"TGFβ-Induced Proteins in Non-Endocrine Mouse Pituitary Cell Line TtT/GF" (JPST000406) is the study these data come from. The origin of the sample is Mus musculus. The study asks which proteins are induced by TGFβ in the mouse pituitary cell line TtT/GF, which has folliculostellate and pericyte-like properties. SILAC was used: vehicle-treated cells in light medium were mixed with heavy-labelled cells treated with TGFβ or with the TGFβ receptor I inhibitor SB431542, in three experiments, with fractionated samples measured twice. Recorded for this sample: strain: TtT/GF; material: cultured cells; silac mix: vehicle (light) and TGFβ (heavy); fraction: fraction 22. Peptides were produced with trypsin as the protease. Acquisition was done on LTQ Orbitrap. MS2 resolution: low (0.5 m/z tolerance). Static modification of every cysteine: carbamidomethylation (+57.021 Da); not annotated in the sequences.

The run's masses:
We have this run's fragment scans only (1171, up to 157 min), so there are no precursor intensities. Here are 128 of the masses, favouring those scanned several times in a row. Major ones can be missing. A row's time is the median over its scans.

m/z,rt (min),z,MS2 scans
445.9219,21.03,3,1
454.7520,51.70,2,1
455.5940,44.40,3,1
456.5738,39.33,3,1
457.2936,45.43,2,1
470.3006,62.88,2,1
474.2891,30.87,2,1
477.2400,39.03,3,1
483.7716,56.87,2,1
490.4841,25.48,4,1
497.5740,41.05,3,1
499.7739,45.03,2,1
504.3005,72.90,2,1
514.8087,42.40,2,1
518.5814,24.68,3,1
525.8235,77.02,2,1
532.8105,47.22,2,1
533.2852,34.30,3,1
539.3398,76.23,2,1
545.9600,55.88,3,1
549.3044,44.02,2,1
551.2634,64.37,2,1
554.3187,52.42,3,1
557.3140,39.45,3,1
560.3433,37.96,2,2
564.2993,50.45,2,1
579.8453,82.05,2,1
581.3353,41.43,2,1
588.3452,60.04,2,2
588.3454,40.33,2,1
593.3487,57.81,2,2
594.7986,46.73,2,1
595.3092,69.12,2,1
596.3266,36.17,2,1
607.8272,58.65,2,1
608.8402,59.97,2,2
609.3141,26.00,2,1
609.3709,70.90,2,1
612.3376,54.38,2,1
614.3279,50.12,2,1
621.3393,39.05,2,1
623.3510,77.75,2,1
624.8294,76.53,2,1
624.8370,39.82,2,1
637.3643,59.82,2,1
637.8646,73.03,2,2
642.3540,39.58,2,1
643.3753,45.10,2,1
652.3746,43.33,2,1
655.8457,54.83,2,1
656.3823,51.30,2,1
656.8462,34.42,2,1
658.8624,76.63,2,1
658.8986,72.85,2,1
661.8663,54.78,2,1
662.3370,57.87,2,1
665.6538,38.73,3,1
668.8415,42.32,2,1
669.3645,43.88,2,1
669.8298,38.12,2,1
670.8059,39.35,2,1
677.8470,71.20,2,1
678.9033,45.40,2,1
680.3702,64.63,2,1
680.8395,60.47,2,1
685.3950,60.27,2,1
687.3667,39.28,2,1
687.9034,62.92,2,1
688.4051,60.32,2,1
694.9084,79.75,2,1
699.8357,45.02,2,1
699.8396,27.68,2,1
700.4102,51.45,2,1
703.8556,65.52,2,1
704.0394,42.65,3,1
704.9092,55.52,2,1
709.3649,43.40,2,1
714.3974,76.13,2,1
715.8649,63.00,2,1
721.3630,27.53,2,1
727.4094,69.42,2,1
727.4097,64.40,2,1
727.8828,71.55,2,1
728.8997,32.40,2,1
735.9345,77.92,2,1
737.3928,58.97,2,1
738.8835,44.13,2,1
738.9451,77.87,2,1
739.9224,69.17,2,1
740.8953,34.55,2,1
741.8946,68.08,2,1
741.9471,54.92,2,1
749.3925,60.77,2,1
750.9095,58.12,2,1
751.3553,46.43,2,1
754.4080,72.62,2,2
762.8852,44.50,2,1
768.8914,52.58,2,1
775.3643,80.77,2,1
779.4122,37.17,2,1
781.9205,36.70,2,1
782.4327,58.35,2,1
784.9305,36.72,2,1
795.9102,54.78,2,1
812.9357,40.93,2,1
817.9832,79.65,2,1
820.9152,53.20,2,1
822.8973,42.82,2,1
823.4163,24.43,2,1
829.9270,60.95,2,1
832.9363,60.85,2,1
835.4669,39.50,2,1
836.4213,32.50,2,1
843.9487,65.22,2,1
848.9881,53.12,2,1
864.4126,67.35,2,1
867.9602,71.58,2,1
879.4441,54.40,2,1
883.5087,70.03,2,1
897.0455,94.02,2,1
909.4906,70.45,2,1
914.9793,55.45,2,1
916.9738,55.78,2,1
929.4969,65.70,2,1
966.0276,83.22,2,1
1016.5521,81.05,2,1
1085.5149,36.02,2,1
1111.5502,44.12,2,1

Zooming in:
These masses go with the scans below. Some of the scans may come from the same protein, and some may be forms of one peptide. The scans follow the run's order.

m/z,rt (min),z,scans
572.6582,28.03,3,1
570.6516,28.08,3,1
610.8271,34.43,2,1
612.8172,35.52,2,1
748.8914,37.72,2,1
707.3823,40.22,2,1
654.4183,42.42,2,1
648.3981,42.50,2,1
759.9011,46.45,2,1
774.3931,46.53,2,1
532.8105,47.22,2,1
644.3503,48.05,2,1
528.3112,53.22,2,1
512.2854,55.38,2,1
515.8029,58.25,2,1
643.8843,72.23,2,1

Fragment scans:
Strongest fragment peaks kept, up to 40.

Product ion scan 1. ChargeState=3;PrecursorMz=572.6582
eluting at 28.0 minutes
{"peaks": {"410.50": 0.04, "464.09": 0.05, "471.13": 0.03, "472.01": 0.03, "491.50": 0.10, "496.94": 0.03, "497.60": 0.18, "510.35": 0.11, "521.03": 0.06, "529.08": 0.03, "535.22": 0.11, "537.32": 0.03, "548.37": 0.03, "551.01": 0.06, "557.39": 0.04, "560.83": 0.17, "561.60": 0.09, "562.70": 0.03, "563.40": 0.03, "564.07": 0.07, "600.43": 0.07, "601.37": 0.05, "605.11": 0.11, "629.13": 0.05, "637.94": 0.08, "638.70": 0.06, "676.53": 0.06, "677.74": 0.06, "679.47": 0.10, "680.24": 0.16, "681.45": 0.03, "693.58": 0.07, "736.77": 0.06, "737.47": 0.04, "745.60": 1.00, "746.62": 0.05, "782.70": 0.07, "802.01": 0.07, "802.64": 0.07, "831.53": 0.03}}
Interpretation: ILSQHPNHLQGQPIK[Label:13C(6)] [99%]
Fragment assignments: y4 = 491.50; y5 = 548.37; y11 2+ = 637.94; y13 2+ = 745.60; y13 3+ = 497.60; y14 3+ = 535.22

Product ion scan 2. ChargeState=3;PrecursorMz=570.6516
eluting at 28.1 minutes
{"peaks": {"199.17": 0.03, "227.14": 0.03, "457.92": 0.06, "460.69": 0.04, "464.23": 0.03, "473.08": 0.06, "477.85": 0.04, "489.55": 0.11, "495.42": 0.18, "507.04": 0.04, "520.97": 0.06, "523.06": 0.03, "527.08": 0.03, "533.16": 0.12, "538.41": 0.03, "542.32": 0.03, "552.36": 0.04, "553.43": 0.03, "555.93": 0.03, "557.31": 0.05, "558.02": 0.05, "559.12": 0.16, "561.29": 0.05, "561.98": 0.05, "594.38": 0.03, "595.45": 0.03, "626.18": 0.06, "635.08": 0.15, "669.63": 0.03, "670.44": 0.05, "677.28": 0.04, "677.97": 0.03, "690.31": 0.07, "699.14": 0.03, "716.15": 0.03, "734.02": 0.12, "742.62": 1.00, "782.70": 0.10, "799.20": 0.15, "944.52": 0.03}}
Against scan 1, this peptide measures about 6.02 Da lighter. Shifted by that mass, divided by the ion's charge: that scan's y5 to 542.32, y11 2+ to 635.08, y13 2+ to 742.62, y13 3+ to 495.42, y14 3+ to 533.16.
Interpretation: ILSQHPNHLQGQPIK [99%]
Fragment assignments: y5 = 542.32; y6 = 670.44; y11 2+ = 635.08; y12 2+ = 699.14; y13 2+ = 742.62; y13 3+ = 495.42; y14 2+ = 799.20; y14 3+ = 533.16; b2 = 227.14; b8 2+ = 464.23; b9 2+ = 520.97; b12 2+ = 677.28; b14 2+ = 782.70; b5-H2O = 561.29; a2 = 199.17

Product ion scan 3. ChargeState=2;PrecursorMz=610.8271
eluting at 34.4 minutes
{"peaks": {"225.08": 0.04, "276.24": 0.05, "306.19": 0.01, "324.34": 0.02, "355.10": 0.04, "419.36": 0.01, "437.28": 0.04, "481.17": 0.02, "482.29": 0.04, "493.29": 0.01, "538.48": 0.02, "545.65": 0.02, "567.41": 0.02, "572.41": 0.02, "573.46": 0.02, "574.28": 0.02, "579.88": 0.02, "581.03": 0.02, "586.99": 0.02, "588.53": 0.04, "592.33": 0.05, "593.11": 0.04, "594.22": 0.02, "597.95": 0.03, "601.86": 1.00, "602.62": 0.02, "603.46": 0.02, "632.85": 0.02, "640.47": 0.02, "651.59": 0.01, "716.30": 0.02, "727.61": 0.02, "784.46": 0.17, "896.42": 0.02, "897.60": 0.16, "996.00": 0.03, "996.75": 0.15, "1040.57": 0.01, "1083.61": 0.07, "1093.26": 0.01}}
Interpretation: HSVIGSSCVIR[Label:13C(6)] [99%]
Fragment assignments: y6 = 727.61; y7 = 784.46; y8 = 897.60; y9 = 996.75; y10 = 1083.61; b2 = 225.08; b3 = 324.34; b4 = 437.28; y2-H2O = 276.24; parent-H2O 2+ = 601.86

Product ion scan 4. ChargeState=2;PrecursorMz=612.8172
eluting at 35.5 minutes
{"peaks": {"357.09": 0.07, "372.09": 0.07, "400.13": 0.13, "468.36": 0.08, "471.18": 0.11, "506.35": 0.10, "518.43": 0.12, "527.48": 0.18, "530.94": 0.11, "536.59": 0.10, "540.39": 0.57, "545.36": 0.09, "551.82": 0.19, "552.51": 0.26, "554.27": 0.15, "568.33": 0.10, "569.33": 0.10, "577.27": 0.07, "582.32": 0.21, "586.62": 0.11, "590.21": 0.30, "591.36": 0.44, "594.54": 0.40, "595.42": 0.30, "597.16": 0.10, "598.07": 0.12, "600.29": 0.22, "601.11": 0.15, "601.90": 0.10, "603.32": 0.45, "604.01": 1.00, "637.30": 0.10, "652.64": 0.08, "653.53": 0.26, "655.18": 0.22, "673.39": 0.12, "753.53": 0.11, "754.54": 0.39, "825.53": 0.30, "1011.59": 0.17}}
Interpretation: VNWATTPSSQK[Label:13C(6)] [99%]
Fragment assignments: y5 = 552.51; y6 = 653.53; y7 = 754.54; y8 = 825.53; y9 = 1011.59; y9 2+ = 506.35; b3 = 400.13; b4 = 471.18; b6 = 673.39; b7-NH3 = 753.53; a3 = 372.09; parent-H2O 2+ = 604.01

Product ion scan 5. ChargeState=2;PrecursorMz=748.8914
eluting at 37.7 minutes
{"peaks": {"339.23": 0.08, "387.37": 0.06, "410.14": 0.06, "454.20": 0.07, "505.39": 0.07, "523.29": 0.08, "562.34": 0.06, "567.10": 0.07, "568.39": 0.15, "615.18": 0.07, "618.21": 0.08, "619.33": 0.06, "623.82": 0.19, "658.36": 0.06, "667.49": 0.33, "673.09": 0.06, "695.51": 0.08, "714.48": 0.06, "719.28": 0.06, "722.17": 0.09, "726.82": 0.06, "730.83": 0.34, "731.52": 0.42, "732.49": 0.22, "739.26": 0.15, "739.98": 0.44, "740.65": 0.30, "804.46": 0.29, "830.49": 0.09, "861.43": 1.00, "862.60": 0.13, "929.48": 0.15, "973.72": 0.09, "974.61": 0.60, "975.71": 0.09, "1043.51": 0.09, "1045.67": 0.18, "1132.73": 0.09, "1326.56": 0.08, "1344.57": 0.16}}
Interpretation: YSNSALGHVNSTIK[Label:13C(6)] [99%]
Fragment assignments: y4 = 454.20; y5 = 568.39; y6 = 667.49; y7 = 804.46; y8 = 861.43; y9 = 974.61; y10 = 1045.67; y11 = 1132.73; y11 2+ = 567.10; y12 2+ = 623.82; b5 = 523.29; b8 = 830.49; b9 = 929.48; b10 = 1043.51; b13 = 1344.57; b13 2+ = 673.09; y13-H2O 2+ = 658.36; b5-H2O = 505.39; b6-H2O = 618.21; b13-H2O = 1326.56; parent-H2O 2+ = 739.98; y8 isotope = 862.60; y9 isotope = 975.71

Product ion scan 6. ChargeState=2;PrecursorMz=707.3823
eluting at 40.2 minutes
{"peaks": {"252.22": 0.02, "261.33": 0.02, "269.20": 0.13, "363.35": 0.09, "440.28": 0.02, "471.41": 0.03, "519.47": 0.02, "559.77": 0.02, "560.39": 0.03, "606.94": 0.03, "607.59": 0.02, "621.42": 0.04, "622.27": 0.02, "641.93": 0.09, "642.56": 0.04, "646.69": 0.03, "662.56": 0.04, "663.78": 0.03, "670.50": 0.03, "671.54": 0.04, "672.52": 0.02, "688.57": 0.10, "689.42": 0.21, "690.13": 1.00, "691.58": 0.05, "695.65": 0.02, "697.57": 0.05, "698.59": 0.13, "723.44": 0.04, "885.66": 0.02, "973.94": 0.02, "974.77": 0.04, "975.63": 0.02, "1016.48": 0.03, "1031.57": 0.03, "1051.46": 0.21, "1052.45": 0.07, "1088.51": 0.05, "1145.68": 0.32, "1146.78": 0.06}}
Interpretation: MHGGGPSVTAGVPLK[Label:13C(6)] [99%]
Fragment assignments: y3 = 363.35; y5 = 519.47; y7 = 691.58; y10 = 974.77; y11 = 1031.57; y12 = 1088.51; y13 = 1145.68; y14 2+ = 641.93; b2 = 269.20; b5 = 440.28; b8 = 723.44; b12 = 1051.46; parent-H2O 2+ = 698.59; y10 isotope = 975.63; b12 isotope = 1052.45; y13 isotope = 1146.78

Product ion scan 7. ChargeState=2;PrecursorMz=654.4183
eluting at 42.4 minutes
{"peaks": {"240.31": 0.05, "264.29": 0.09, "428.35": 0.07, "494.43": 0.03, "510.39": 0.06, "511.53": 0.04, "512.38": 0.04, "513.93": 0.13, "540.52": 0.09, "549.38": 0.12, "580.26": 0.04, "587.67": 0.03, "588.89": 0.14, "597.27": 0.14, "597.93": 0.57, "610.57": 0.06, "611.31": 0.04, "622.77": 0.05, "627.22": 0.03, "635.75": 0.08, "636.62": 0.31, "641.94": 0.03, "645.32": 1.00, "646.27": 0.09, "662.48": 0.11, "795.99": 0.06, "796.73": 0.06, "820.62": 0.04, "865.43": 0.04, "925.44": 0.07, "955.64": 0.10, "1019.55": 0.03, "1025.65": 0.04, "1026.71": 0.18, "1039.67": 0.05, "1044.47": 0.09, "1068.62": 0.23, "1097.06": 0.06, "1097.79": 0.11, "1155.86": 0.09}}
Interpretation: LPATEK[Label:13C(6)]PVLLSK[Label:13C(6)] [99%]
Fragment assignments: y2 = 240.31; y6 = 662.48; y7 = 796.73; y9 = 1026.71; y9 2+ = 513.93; y10 = 1097.79; y10 2+ = 549.38; y11 2+ = 597.93; b5 = 512.38; b9 = 955.64; b10 = 1068.62; b11 = 1155.86; y10-H2O 2+ = 540.52; y11-H2O 2+ = 588.89; b3-H2O = 264.29; b5-H2O = 494.43; parent-H2O 2+ = 645.32

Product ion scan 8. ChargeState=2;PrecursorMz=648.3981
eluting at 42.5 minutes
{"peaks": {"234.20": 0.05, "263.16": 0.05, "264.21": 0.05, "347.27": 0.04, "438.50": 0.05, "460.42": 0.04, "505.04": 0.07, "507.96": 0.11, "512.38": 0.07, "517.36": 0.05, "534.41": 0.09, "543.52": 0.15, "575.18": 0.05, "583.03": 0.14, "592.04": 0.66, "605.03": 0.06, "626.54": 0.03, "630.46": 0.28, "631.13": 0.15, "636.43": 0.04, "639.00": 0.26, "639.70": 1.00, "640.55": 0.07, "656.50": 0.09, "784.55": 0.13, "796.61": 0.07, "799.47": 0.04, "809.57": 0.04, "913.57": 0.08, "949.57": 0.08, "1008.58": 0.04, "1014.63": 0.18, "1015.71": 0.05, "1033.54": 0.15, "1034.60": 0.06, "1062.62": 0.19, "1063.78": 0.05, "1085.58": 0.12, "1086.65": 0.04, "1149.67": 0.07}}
Against scan 7, the neutral mass is about 12.04 Da lighter. Shared peaks include that scan's b5. Moved by the same mass, divided by the ion's charge: that scan's y7 to 784.55, y9 to 1014.63, y9 2+ to 507.96, y10 to 1085.58, y10 2+ to 543.52.
Interpretation: LPATEKPVLLSK [99%]
Fragment assignments: y2 = 234.20; y3 = 347.27; y4 = 460.42; y6 = 656.50; y7 = 784.55; y8 = 913.57; y9 = 1014.63; y9 2+ = 507.96; y10 = 1085.58; y10 2+ = 543.52; y11 2+ = 592.04; b5 = 512.38; b9 = 949.57; b10 = 1062.62; b11 = 1149.67; y10-H2O 2+ = 534.41; y11-H2O 2+ = 583.03; b3-H2O = 264.21; parent-H2O 2+ = 639.70; y9 isotope = 1015.71; b10 isotope = 1063.78; y10 isotope = 1086.65

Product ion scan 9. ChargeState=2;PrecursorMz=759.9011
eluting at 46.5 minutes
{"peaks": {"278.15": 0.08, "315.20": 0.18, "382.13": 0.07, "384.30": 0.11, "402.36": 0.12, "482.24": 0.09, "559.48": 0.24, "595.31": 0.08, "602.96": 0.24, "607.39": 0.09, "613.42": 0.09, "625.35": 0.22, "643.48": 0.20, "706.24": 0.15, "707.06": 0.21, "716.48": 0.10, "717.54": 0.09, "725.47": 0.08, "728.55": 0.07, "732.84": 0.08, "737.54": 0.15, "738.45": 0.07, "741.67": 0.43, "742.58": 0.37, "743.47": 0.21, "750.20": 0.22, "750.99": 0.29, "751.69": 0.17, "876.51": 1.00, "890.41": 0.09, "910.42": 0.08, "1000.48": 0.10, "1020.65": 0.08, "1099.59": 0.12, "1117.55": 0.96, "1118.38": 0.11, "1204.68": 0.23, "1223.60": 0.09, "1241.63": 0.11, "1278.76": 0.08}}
Interpretation: AGSVSPGSPPYLQPR[Label:13C(6)] [99%]
Fragment assignments: y2 = 278.15; y7 = 876.51; y9 = 1020.65; y10 = 1117.55; y10 2+ = 559.48; y11 = 1204.68; y11 2+ = 602.96; b4 = 315.20; b5 = 402.36; b11 = 1000.48; b13 = 1241.63; y10-H2O = 1099.59; b5-H2O = 384.30; b8-H2O = 625.35; b13-H2O = 1223.60; y8 2+ or b6-NH3 = 482.24; y12-H2O 2+ or b8 = 643.48; parent-H2O 2+ = 750.99; y10 isotope = 1118.38

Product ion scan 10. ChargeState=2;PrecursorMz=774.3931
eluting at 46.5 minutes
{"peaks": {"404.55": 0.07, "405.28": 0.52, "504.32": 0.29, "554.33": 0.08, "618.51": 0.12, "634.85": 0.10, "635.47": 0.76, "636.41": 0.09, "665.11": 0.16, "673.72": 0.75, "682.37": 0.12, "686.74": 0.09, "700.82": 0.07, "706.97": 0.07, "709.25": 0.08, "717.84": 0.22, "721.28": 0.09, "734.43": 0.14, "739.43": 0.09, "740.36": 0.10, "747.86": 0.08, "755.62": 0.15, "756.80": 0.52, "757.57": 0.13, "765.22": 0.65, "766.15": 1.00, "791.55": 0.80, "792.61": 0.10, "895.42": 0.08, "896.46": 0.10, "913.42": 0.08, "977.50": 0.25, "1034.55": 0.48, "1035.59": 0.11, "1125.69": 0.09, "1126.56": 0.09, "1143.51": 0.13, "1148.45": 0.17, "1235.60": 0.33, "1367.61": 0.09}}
Interpretation: LAQSNGWGVMVSHR[Label:13C(6)] [99%]
Fragment assignments: y3 = 405.28; y4 = 504.32; y5 = 635.47; y6 = 734.43; y7 = 791.55; y8 = 977.50; y9 = 1034.55; y10 = 1148.45; y11 = 1235.60; y11 2+ = 618.51; y12 2+ = 682.37; y13 2+ = 717.84; b9 = 913.42; b11 = 1143.51; b13 = 1367.61; b6-NH3 = 554.33; b7-H2O = 739.43; b7-NH3 = 740.36; b9-H2O = 895.42; b9-NH3 = 896.46; b11-H2O = 1125.69; b11-NH3 = 1126.56; parent-H2O 2+ = 765.22; y5 isotope = 636.41; y7 isotope = 792.61; y9 isotope = 1035.59

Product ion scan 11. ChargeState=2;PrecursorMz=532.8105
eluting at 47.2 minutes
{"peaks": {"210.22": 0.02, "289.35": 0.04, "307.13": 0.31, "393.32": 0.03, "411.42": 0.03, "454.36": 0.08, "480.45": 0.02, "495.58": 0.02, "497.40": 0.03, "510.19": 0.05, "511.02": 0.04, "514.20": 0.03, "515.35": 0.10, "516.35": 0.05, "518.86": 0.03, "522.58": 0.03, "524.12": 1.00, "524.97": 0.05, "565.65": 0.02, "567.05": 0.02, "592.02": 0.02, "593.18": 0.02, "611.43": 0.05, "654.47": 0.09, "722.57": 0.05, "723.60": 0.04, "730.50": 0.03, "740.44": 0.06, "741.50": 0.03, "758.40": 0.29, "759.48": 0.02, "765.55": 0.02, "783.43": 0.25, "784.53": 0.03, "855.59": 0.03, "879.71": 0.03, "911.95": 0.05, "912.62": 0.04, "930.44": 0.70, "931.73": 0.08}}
Interpretation: K[Label:13C(6)]FESLFPGK[Label:13C(6)] [99%]
Fragment assignments: y2 = 210.22; y3 = 307.13; y4 = 454.36; y6 = 654.47; y7 = 783.43; y8 = 930.44; b3 = 411.42; b5 = 611.43; b6 = 758.40; b7 = 855.59; y3-H2O = 289.35; y7-H2O = 765.55; b3-H2O = 393.32; b4-H2O = 480.45; b6-H2O = 740.44; a6 = 730.50; parent-H2O 2+ = 524.12; b6 isotope = 759.48; y7 isotope = 784.53

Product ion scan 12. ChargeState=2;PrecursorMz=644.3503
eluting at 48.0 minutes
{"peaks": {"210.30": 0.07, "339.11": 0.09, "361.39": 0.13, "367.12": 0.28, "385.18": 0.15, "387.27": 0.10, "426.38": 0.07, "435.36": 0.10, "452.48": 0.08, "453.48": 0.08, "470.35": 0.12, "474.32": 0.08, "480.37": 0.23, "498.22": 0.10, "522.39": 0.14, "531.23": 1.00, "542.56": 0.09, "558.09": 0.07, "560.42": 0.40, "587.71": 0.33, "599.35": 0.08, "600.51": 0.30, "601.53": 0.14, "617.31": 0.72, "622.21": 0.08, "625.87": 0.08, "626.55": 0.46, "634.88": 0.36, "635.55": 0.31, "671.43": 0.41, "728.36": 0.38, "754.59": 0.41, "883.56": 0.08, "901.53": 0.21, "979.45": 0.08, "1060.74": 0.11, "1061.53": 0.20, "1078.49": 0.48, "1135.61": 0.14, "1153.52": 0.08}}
Interpretation: ILCFHGPPGVGK[Label:13C(6)] [99%]
Fragment assignments: y2 = 210.30; y6 = 560.42; y7 = 617.31; y8 = 754.59; y9 = 901.53; y10 = 1061.53; y10 2+ = 531.23; y11 2+ = 587.71; b3 = 387.27; b5 = 671.43; b6 = 728.36; b9 = 979.45; b10 = 1078.49; b11 = 1135.61; y7-H2O = 599.35; y9-H2O = 883.56; parent-H2O 2+ = 634.88

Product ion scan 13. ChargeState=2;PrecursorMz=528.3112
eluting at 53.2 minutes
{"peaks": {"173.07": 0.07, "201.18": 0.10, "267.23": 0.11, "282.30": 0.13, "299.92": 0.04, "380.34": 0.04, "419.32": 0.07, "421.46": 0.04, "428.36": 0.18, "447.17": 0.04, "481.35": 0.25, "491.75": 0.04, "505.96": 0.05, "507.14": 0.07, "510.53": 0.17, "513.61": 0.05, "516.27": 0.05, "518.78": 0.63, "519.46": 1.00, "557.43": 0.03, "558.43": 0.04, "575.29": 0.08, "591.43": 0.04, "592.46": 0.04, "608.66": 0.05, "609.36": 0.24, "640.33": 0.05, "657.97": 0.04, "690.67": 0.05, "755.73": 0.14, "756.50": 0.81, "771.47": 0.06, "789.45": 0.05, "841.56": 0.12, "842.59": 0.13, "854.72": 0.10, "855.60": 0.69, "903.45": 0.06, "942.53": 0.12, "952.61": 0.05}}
Interpretation: LSVFQTINK[Label:13C(6)] [99%]
Fragment assignments: y2 = 267.23; y3 = 380.34; y4 = 481.35; y5 = 609.36; y6 = 756.50; y7 = 855.60; y7 2+ = 428.36; y8 = 942.53; b2 = 201.18; b4 = 447.17; b5 = 575.29; b7 = 789.45; b8 = 903.45; y5-H2O = 591.43; b3-H2O = 282.30; b5-H2O = 557.43; b5-NH3 = 558.43; b7-H2O = 771.47; a2 = 173.07; parent-H2O 2+ = 519.46

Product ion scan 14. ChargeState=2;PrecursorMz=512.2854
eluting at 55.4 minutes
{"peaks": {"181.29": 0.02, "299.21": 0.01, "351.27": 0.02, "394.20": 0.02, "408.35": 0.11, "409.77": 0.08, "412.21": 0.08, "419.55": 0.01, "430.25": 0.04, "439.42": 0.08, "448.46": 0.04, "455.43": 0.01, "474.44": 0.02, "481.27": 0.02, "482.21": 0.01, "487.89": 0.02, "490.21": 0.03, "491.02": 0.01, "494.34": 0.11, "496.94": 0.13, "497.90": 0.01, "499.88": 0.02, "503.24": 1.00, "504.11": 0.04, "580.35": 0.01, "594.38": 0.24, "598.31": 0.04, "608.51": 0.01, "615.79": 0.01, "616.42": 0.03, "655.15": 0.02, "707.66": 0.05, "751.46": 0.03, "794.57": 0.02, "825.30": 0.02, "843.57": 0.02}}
Interpretation: AGTSLWGGLR[Label:13C(6)] [99%]
Fragment assignments: y3 = 351.27; y4 = 408.35; y5 = 594.38; y6 = 707.66; y8 2+ = 448.46; b5 = 430.25; b6 = 616.42; b9 = 843.57; y8-H2O 2+ = 439.42; b5-H2O = 412.21; b6-H2O = 598.31; parent-H2O 2+ = 503.24

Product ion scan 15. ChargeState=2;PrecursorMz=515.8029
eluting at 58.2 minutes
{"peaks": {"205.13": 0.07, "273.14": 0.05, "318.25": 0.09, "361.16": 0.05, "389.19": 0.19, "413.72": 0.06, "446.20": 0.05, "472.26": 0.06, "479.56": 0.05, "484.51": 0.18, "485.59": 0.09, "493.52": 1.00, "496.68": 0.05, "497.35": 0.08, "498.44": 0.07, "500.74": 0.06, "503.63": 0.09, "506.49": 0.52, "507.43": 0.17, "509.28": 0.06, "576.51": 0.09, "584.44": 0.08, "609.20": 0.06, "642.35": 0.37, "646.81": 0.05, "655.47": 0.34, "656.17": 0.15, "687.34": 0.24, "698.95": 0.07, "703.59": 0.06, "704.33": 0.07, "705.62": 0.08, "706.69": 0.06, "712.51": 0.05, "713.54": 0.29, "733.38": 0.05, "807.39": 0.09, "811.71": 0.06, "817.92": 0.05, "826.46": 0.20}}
Interpretation: GFLAGYVVAK[Label:13C(6)] [99%]
Fragment assignments: y6 = 642.35; y7 = 713.54; y8 = 826.46; y8 2+ = 413.72; b2 = 205.13; b3 = 318.25; b4 = 389.19; b5 = 446.20; b6 = 609.20; b8 = 807.39; a4 = 361.16; parent-H2O 2+ = 506.49

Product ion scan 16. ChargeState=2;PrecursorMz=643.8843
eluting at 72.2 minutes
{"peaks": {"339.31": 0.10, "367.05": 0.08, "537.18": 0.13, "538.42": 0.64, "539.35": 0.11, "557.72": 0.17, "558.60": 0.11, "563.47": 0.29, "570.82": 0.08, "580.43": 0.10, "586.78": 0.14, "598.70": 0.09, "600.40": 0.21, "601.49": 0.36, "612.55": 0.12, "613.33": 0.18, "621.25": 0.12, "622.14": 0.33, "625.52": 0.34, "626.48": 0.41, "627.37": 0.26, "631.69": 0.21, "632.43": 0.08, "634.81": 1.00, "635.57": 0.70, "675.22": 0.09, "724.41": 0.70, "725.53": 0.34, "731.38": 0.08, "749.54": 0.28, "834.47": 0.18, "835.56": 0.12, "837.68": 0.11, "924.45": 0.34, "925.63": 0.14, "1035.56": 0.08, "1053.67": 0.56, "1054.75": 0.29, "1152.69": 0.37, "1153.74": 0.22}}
Interpretation: K[Label:13C(6)]VESLWPIFR[Label:13C(6)] [99%]
Fragment assignments: y4 = 538.42; y5 = 724.41; y6 = 837.68; y7 = 924.45; y8 = 1053.67; y9 = 1152.69; b5 = 563.47; b6 = 749.54; parent-H2O 2+ = 634.81; y4 isotope = 539.35; y5 isotope = 725.53; y7 isotope = 925.63; y8 isotope = 1054.75; y9 isotope = 1153.74

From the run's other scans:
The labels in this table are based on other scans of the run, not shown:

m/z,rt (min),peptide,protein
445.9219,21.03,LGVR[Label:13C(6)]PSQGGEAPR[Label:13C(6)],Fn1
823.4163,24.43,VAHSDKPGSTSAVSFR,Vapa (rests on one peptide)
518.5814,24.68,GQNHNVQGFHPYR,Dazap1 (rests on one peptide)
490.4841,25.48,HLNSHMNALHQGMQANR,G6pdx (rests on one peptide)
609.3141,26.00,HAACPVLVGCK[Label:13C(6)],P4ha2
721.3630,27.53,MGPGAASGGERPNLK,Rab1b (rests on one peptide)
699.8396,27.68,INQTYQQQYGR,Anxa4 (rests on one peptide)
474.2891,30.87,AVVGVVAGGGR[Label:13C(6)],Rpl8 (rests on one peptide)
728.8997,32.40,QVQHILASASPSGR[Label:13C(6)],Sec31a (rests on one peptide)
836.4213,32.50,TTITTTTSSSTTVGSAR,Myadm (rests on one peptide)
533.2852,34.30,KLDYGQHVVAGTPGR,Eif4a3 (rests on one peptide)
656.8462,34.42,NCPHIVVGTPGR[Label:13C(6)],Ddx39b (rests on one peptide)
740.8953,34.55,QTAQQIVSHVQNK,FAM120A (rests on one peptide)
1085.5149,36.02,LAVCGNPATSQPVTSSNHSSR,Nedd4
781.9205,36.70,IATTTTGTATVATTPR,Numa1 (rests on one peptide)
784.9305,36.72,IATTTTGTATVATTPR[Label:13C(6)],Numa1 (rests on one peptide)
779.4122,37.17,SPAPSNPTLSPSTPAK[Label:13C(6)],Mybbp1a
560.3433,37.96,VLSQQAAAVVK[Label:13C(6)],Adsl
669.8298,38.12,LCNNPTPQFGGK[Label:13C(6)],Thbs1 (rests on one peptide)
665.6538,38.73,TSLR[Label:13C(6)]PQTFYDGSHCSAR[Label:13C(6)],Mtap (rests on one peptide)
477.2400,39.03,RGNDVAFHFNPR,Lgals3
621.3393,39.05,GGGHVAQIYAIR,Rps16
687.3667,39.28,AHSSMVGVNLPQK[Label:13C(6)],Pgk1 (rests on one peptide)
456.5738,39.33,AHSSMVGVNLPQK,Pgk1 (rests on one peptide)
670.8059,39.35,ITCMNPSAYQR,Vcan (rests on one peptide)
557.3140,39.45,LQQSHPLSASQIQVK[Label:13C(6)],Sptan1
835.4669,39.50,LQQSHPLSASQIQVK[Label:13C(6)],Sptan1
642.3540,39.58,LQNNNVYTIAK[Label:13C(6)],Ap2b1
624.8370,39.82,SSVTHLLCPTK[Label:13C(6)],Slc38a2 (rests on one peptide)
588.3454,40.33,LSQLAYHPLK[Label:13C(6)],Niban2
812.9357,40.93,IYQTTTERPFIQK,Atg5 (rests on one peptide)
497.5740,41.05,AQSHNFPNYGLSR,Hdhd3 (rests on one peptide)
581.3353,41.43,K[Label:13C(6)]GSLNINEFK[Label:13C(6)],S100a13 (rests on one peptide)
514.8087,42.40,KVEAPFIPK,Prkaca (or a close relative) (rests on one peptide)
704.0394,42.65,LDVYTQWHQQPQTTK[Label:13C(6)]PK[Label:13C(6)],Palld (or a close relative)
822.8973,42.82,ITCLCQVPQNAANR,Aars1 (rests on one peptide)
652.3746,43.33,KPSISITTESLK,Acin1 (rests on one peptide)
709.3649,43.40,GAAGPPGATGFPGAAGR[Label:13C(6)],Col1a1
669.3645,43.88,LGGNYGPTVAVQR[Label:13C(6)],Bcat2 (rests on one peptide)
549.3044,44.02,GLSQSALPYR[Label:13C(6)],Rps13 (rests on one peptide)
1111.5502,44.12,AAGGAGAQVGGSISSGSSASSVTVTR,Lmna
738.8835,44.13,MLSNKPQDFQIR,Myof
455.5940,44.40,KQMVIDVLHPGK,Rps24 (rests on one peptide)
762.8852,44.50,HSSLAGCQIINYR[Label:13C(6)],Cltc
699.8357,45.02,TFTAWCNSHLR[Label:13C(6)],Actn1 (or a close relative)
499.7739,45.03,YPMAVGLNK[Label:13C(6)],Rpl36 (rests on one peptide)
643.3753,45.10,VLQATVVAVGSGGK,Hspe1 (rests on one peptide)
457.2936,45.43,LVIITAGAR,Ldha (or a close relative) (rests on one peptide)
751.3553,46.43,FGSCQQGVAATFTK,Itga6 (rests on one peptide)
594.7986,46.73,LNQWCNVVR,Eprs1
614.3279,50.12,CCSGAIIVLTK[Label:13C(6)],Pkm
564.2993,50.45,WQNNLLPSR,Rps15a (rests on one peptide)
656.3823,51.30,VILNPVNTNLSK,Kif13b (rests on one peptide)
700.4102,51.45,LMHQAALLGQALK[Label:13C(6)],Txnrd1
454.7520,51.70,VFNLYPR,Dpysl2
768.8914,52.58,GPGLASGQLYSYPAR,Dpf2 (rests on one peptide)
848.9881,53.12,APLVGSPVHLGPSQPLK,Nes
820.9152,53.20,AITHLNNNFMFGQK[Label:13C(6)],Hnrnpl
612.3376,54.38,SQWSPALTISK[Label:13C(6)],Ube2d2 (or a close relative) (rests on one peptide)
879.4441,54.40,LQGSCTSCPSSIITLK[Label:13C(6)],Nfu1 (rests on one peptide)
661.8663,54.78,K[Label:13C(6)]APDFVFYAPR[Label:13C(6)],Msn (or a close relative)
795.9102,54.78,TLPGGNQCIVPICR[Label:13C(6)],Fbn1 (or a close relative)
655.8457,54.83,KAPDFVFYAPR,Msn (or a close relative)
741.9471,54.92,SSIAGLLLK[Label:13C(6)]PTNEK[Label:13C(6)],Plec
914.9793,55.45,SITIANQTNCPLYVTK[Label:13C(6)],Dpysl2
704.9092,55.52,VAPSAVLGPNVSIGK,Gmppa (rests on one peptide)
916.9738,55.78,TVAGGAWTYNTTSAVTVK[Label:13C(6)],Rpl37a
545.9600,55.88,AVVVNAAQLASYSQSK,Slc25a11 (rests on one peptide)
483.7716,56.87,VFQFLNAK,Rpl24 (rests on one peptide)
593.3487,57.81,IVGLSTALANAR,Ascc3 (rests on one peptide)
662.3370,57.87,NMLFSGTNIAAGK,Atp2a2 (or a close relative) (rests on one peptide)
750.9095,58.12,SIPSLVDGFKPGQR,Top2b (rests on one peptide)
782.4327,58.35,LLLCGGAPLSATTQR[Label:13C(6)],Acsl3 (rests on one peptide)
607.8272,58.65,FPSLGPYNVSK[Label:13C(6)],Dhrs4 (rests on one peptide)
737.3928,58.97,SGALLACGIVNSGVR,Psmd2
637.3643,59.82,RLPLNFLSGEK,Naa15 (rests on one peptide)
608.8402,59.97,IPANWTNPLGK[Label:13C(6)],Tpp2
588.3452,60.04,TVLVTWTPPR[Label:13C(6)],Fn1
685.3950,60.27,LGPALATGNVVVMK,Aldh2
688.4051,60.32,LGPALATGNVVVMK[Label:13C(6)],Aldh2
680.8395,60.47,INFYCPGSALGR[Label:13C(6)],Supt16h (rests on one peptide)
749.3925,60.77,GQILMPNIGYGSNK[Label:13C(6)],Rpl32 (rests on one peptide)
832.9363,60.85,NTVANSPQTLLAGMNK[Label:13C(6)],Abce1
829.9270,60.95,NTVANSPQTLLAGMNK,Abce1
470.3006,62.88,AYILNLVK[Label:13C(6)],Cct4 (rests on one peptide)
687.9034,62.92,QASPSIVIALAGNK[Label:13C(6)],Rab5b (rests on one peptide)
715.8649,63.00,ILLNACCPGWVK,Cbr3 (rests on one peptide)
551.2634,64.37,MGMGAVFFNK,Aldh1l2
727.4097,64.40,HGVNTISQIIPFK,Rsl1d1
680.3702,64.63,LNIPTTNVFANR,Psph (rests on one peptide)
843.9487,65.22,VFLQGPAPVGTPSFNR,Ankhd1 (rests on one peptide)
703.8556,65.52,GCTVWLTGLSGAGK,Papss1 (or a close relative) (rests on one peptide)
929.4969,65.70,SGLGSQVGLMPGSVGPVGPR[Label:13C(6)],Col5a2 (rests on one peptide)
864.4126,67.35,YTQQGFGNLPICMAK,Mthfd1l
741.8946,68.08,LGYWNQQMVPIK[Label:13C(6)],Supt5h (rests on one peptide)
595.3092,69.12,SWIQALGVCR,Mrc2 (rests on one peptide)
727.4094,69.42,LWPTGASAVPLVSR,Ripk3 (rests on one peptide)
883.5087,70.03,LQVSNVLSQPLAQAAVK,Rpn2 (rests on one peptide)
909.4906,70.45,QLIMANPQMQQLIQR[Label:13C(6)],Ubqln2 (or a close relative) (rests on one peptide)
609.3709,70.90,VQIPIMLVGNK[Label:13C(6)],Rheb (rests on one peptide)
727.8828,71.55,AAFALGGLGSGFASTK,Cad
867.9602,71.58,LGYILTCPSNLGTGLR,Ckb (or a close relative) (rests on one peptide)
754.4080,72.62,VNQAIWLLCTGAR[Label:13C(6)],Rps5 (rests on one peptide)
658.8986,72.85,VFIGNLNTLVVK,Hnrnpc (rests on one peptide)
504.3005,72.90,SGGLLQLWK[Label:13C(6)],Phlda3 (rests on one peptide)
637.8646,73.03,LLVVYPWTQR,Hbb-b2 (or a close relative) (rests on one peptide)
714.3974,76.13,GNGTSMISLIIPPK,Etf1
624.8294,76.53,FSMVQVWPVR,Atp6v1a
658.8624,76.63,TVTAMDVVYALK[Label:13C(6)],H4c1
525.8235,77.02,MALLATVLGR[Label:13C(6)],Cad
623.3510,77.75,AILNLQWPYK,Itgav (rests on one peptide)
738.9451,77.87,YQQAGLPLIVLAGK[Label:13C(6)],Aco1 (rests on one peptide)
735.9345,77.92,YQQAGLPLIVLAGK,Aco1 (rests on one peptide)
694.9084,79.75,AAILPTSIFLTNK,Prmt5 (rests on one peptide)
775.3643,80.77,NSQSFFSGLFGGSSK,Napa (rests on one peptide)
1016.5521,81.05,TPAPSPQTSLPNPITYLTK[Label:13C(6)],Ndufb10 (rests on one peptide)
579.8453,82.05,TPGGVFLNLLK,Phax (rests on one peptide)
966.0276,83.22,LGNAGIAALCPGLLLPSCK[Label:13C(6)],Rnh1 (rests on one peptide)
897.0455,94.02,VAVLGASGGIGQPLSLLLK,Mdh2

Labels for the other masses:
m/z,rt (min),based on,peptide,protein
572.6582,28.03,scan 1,ILSQHPNHLQGQPIK[Label:13C(6)],Mybbp1a
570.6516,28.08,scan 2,ILSQHPNHLQGQPIK,Mybbp1a
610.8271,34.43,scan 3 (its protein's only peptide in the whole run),HSVIGSSCVIR[Label:13C(6)],Eif2b3 (rests on one peptide)
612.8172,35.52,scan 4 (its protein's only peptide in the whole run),VNWATTPSSQK[Label:13C(6)],Tia1 (or a close relative) (rests on one peptide)
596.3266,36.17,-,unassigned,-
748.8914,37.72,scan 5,YSNSALGHVNSTIK[Label:13C(6)],Rtn4
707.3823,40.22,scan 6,MHGGGPSVTAGVPLK[Label:13C(6)],Mthfd1l
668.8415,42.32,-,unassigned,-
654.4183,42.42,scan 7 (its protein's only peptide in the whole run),LPATEK[Label:13C(6)]PVLLSK[Label:13C(6)],Hyou1 (rests on one peptide)
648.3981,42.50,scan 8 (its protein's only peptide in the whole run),LPATEKPVLLSK,Hyou1 (rests on one peptide)
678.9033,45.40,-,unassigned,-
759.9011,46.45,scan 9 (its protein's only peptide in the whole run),AGSVSPGSPPYLQPR[Label:13C(6)],Tns2 (rests on one peptide)
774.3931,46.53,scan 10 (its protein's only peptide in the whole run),LAQSNGWGVMVSHR[Label:13C(6)],Eno1 (or a close relative) (rests on one peptide)
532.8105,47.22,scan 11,K[Label:13C(6)]FESLFPGK[Label:13C(6)],Flii
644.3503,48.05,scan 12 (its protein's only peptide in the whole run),ILCFHGPPGVGK[Label:13C(6)],Lonp1 (rests on one peptide)
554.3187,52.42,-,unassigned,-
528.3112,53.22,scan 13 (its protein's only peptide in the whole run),LSVFQTINK[Label:13C(6)],Slc16a1 (rests on one peptide)
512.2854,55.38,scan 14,AGTSLWGGLR[Label:13C(6)],Itga5
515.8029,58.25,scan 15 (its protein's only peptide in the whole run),GFLAGYVVAK[Label:13C(6)],"Predicted gene, 58354 (A0AAQ4VMW9) (rests on one peptide)"
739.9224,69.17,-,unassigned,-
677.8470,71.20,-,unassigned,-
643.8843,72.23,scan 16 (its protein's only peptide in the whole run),K[Label:13C(6)]VESLWPIFR[Label:13C(6)],Bud31 (rests on one peptide)
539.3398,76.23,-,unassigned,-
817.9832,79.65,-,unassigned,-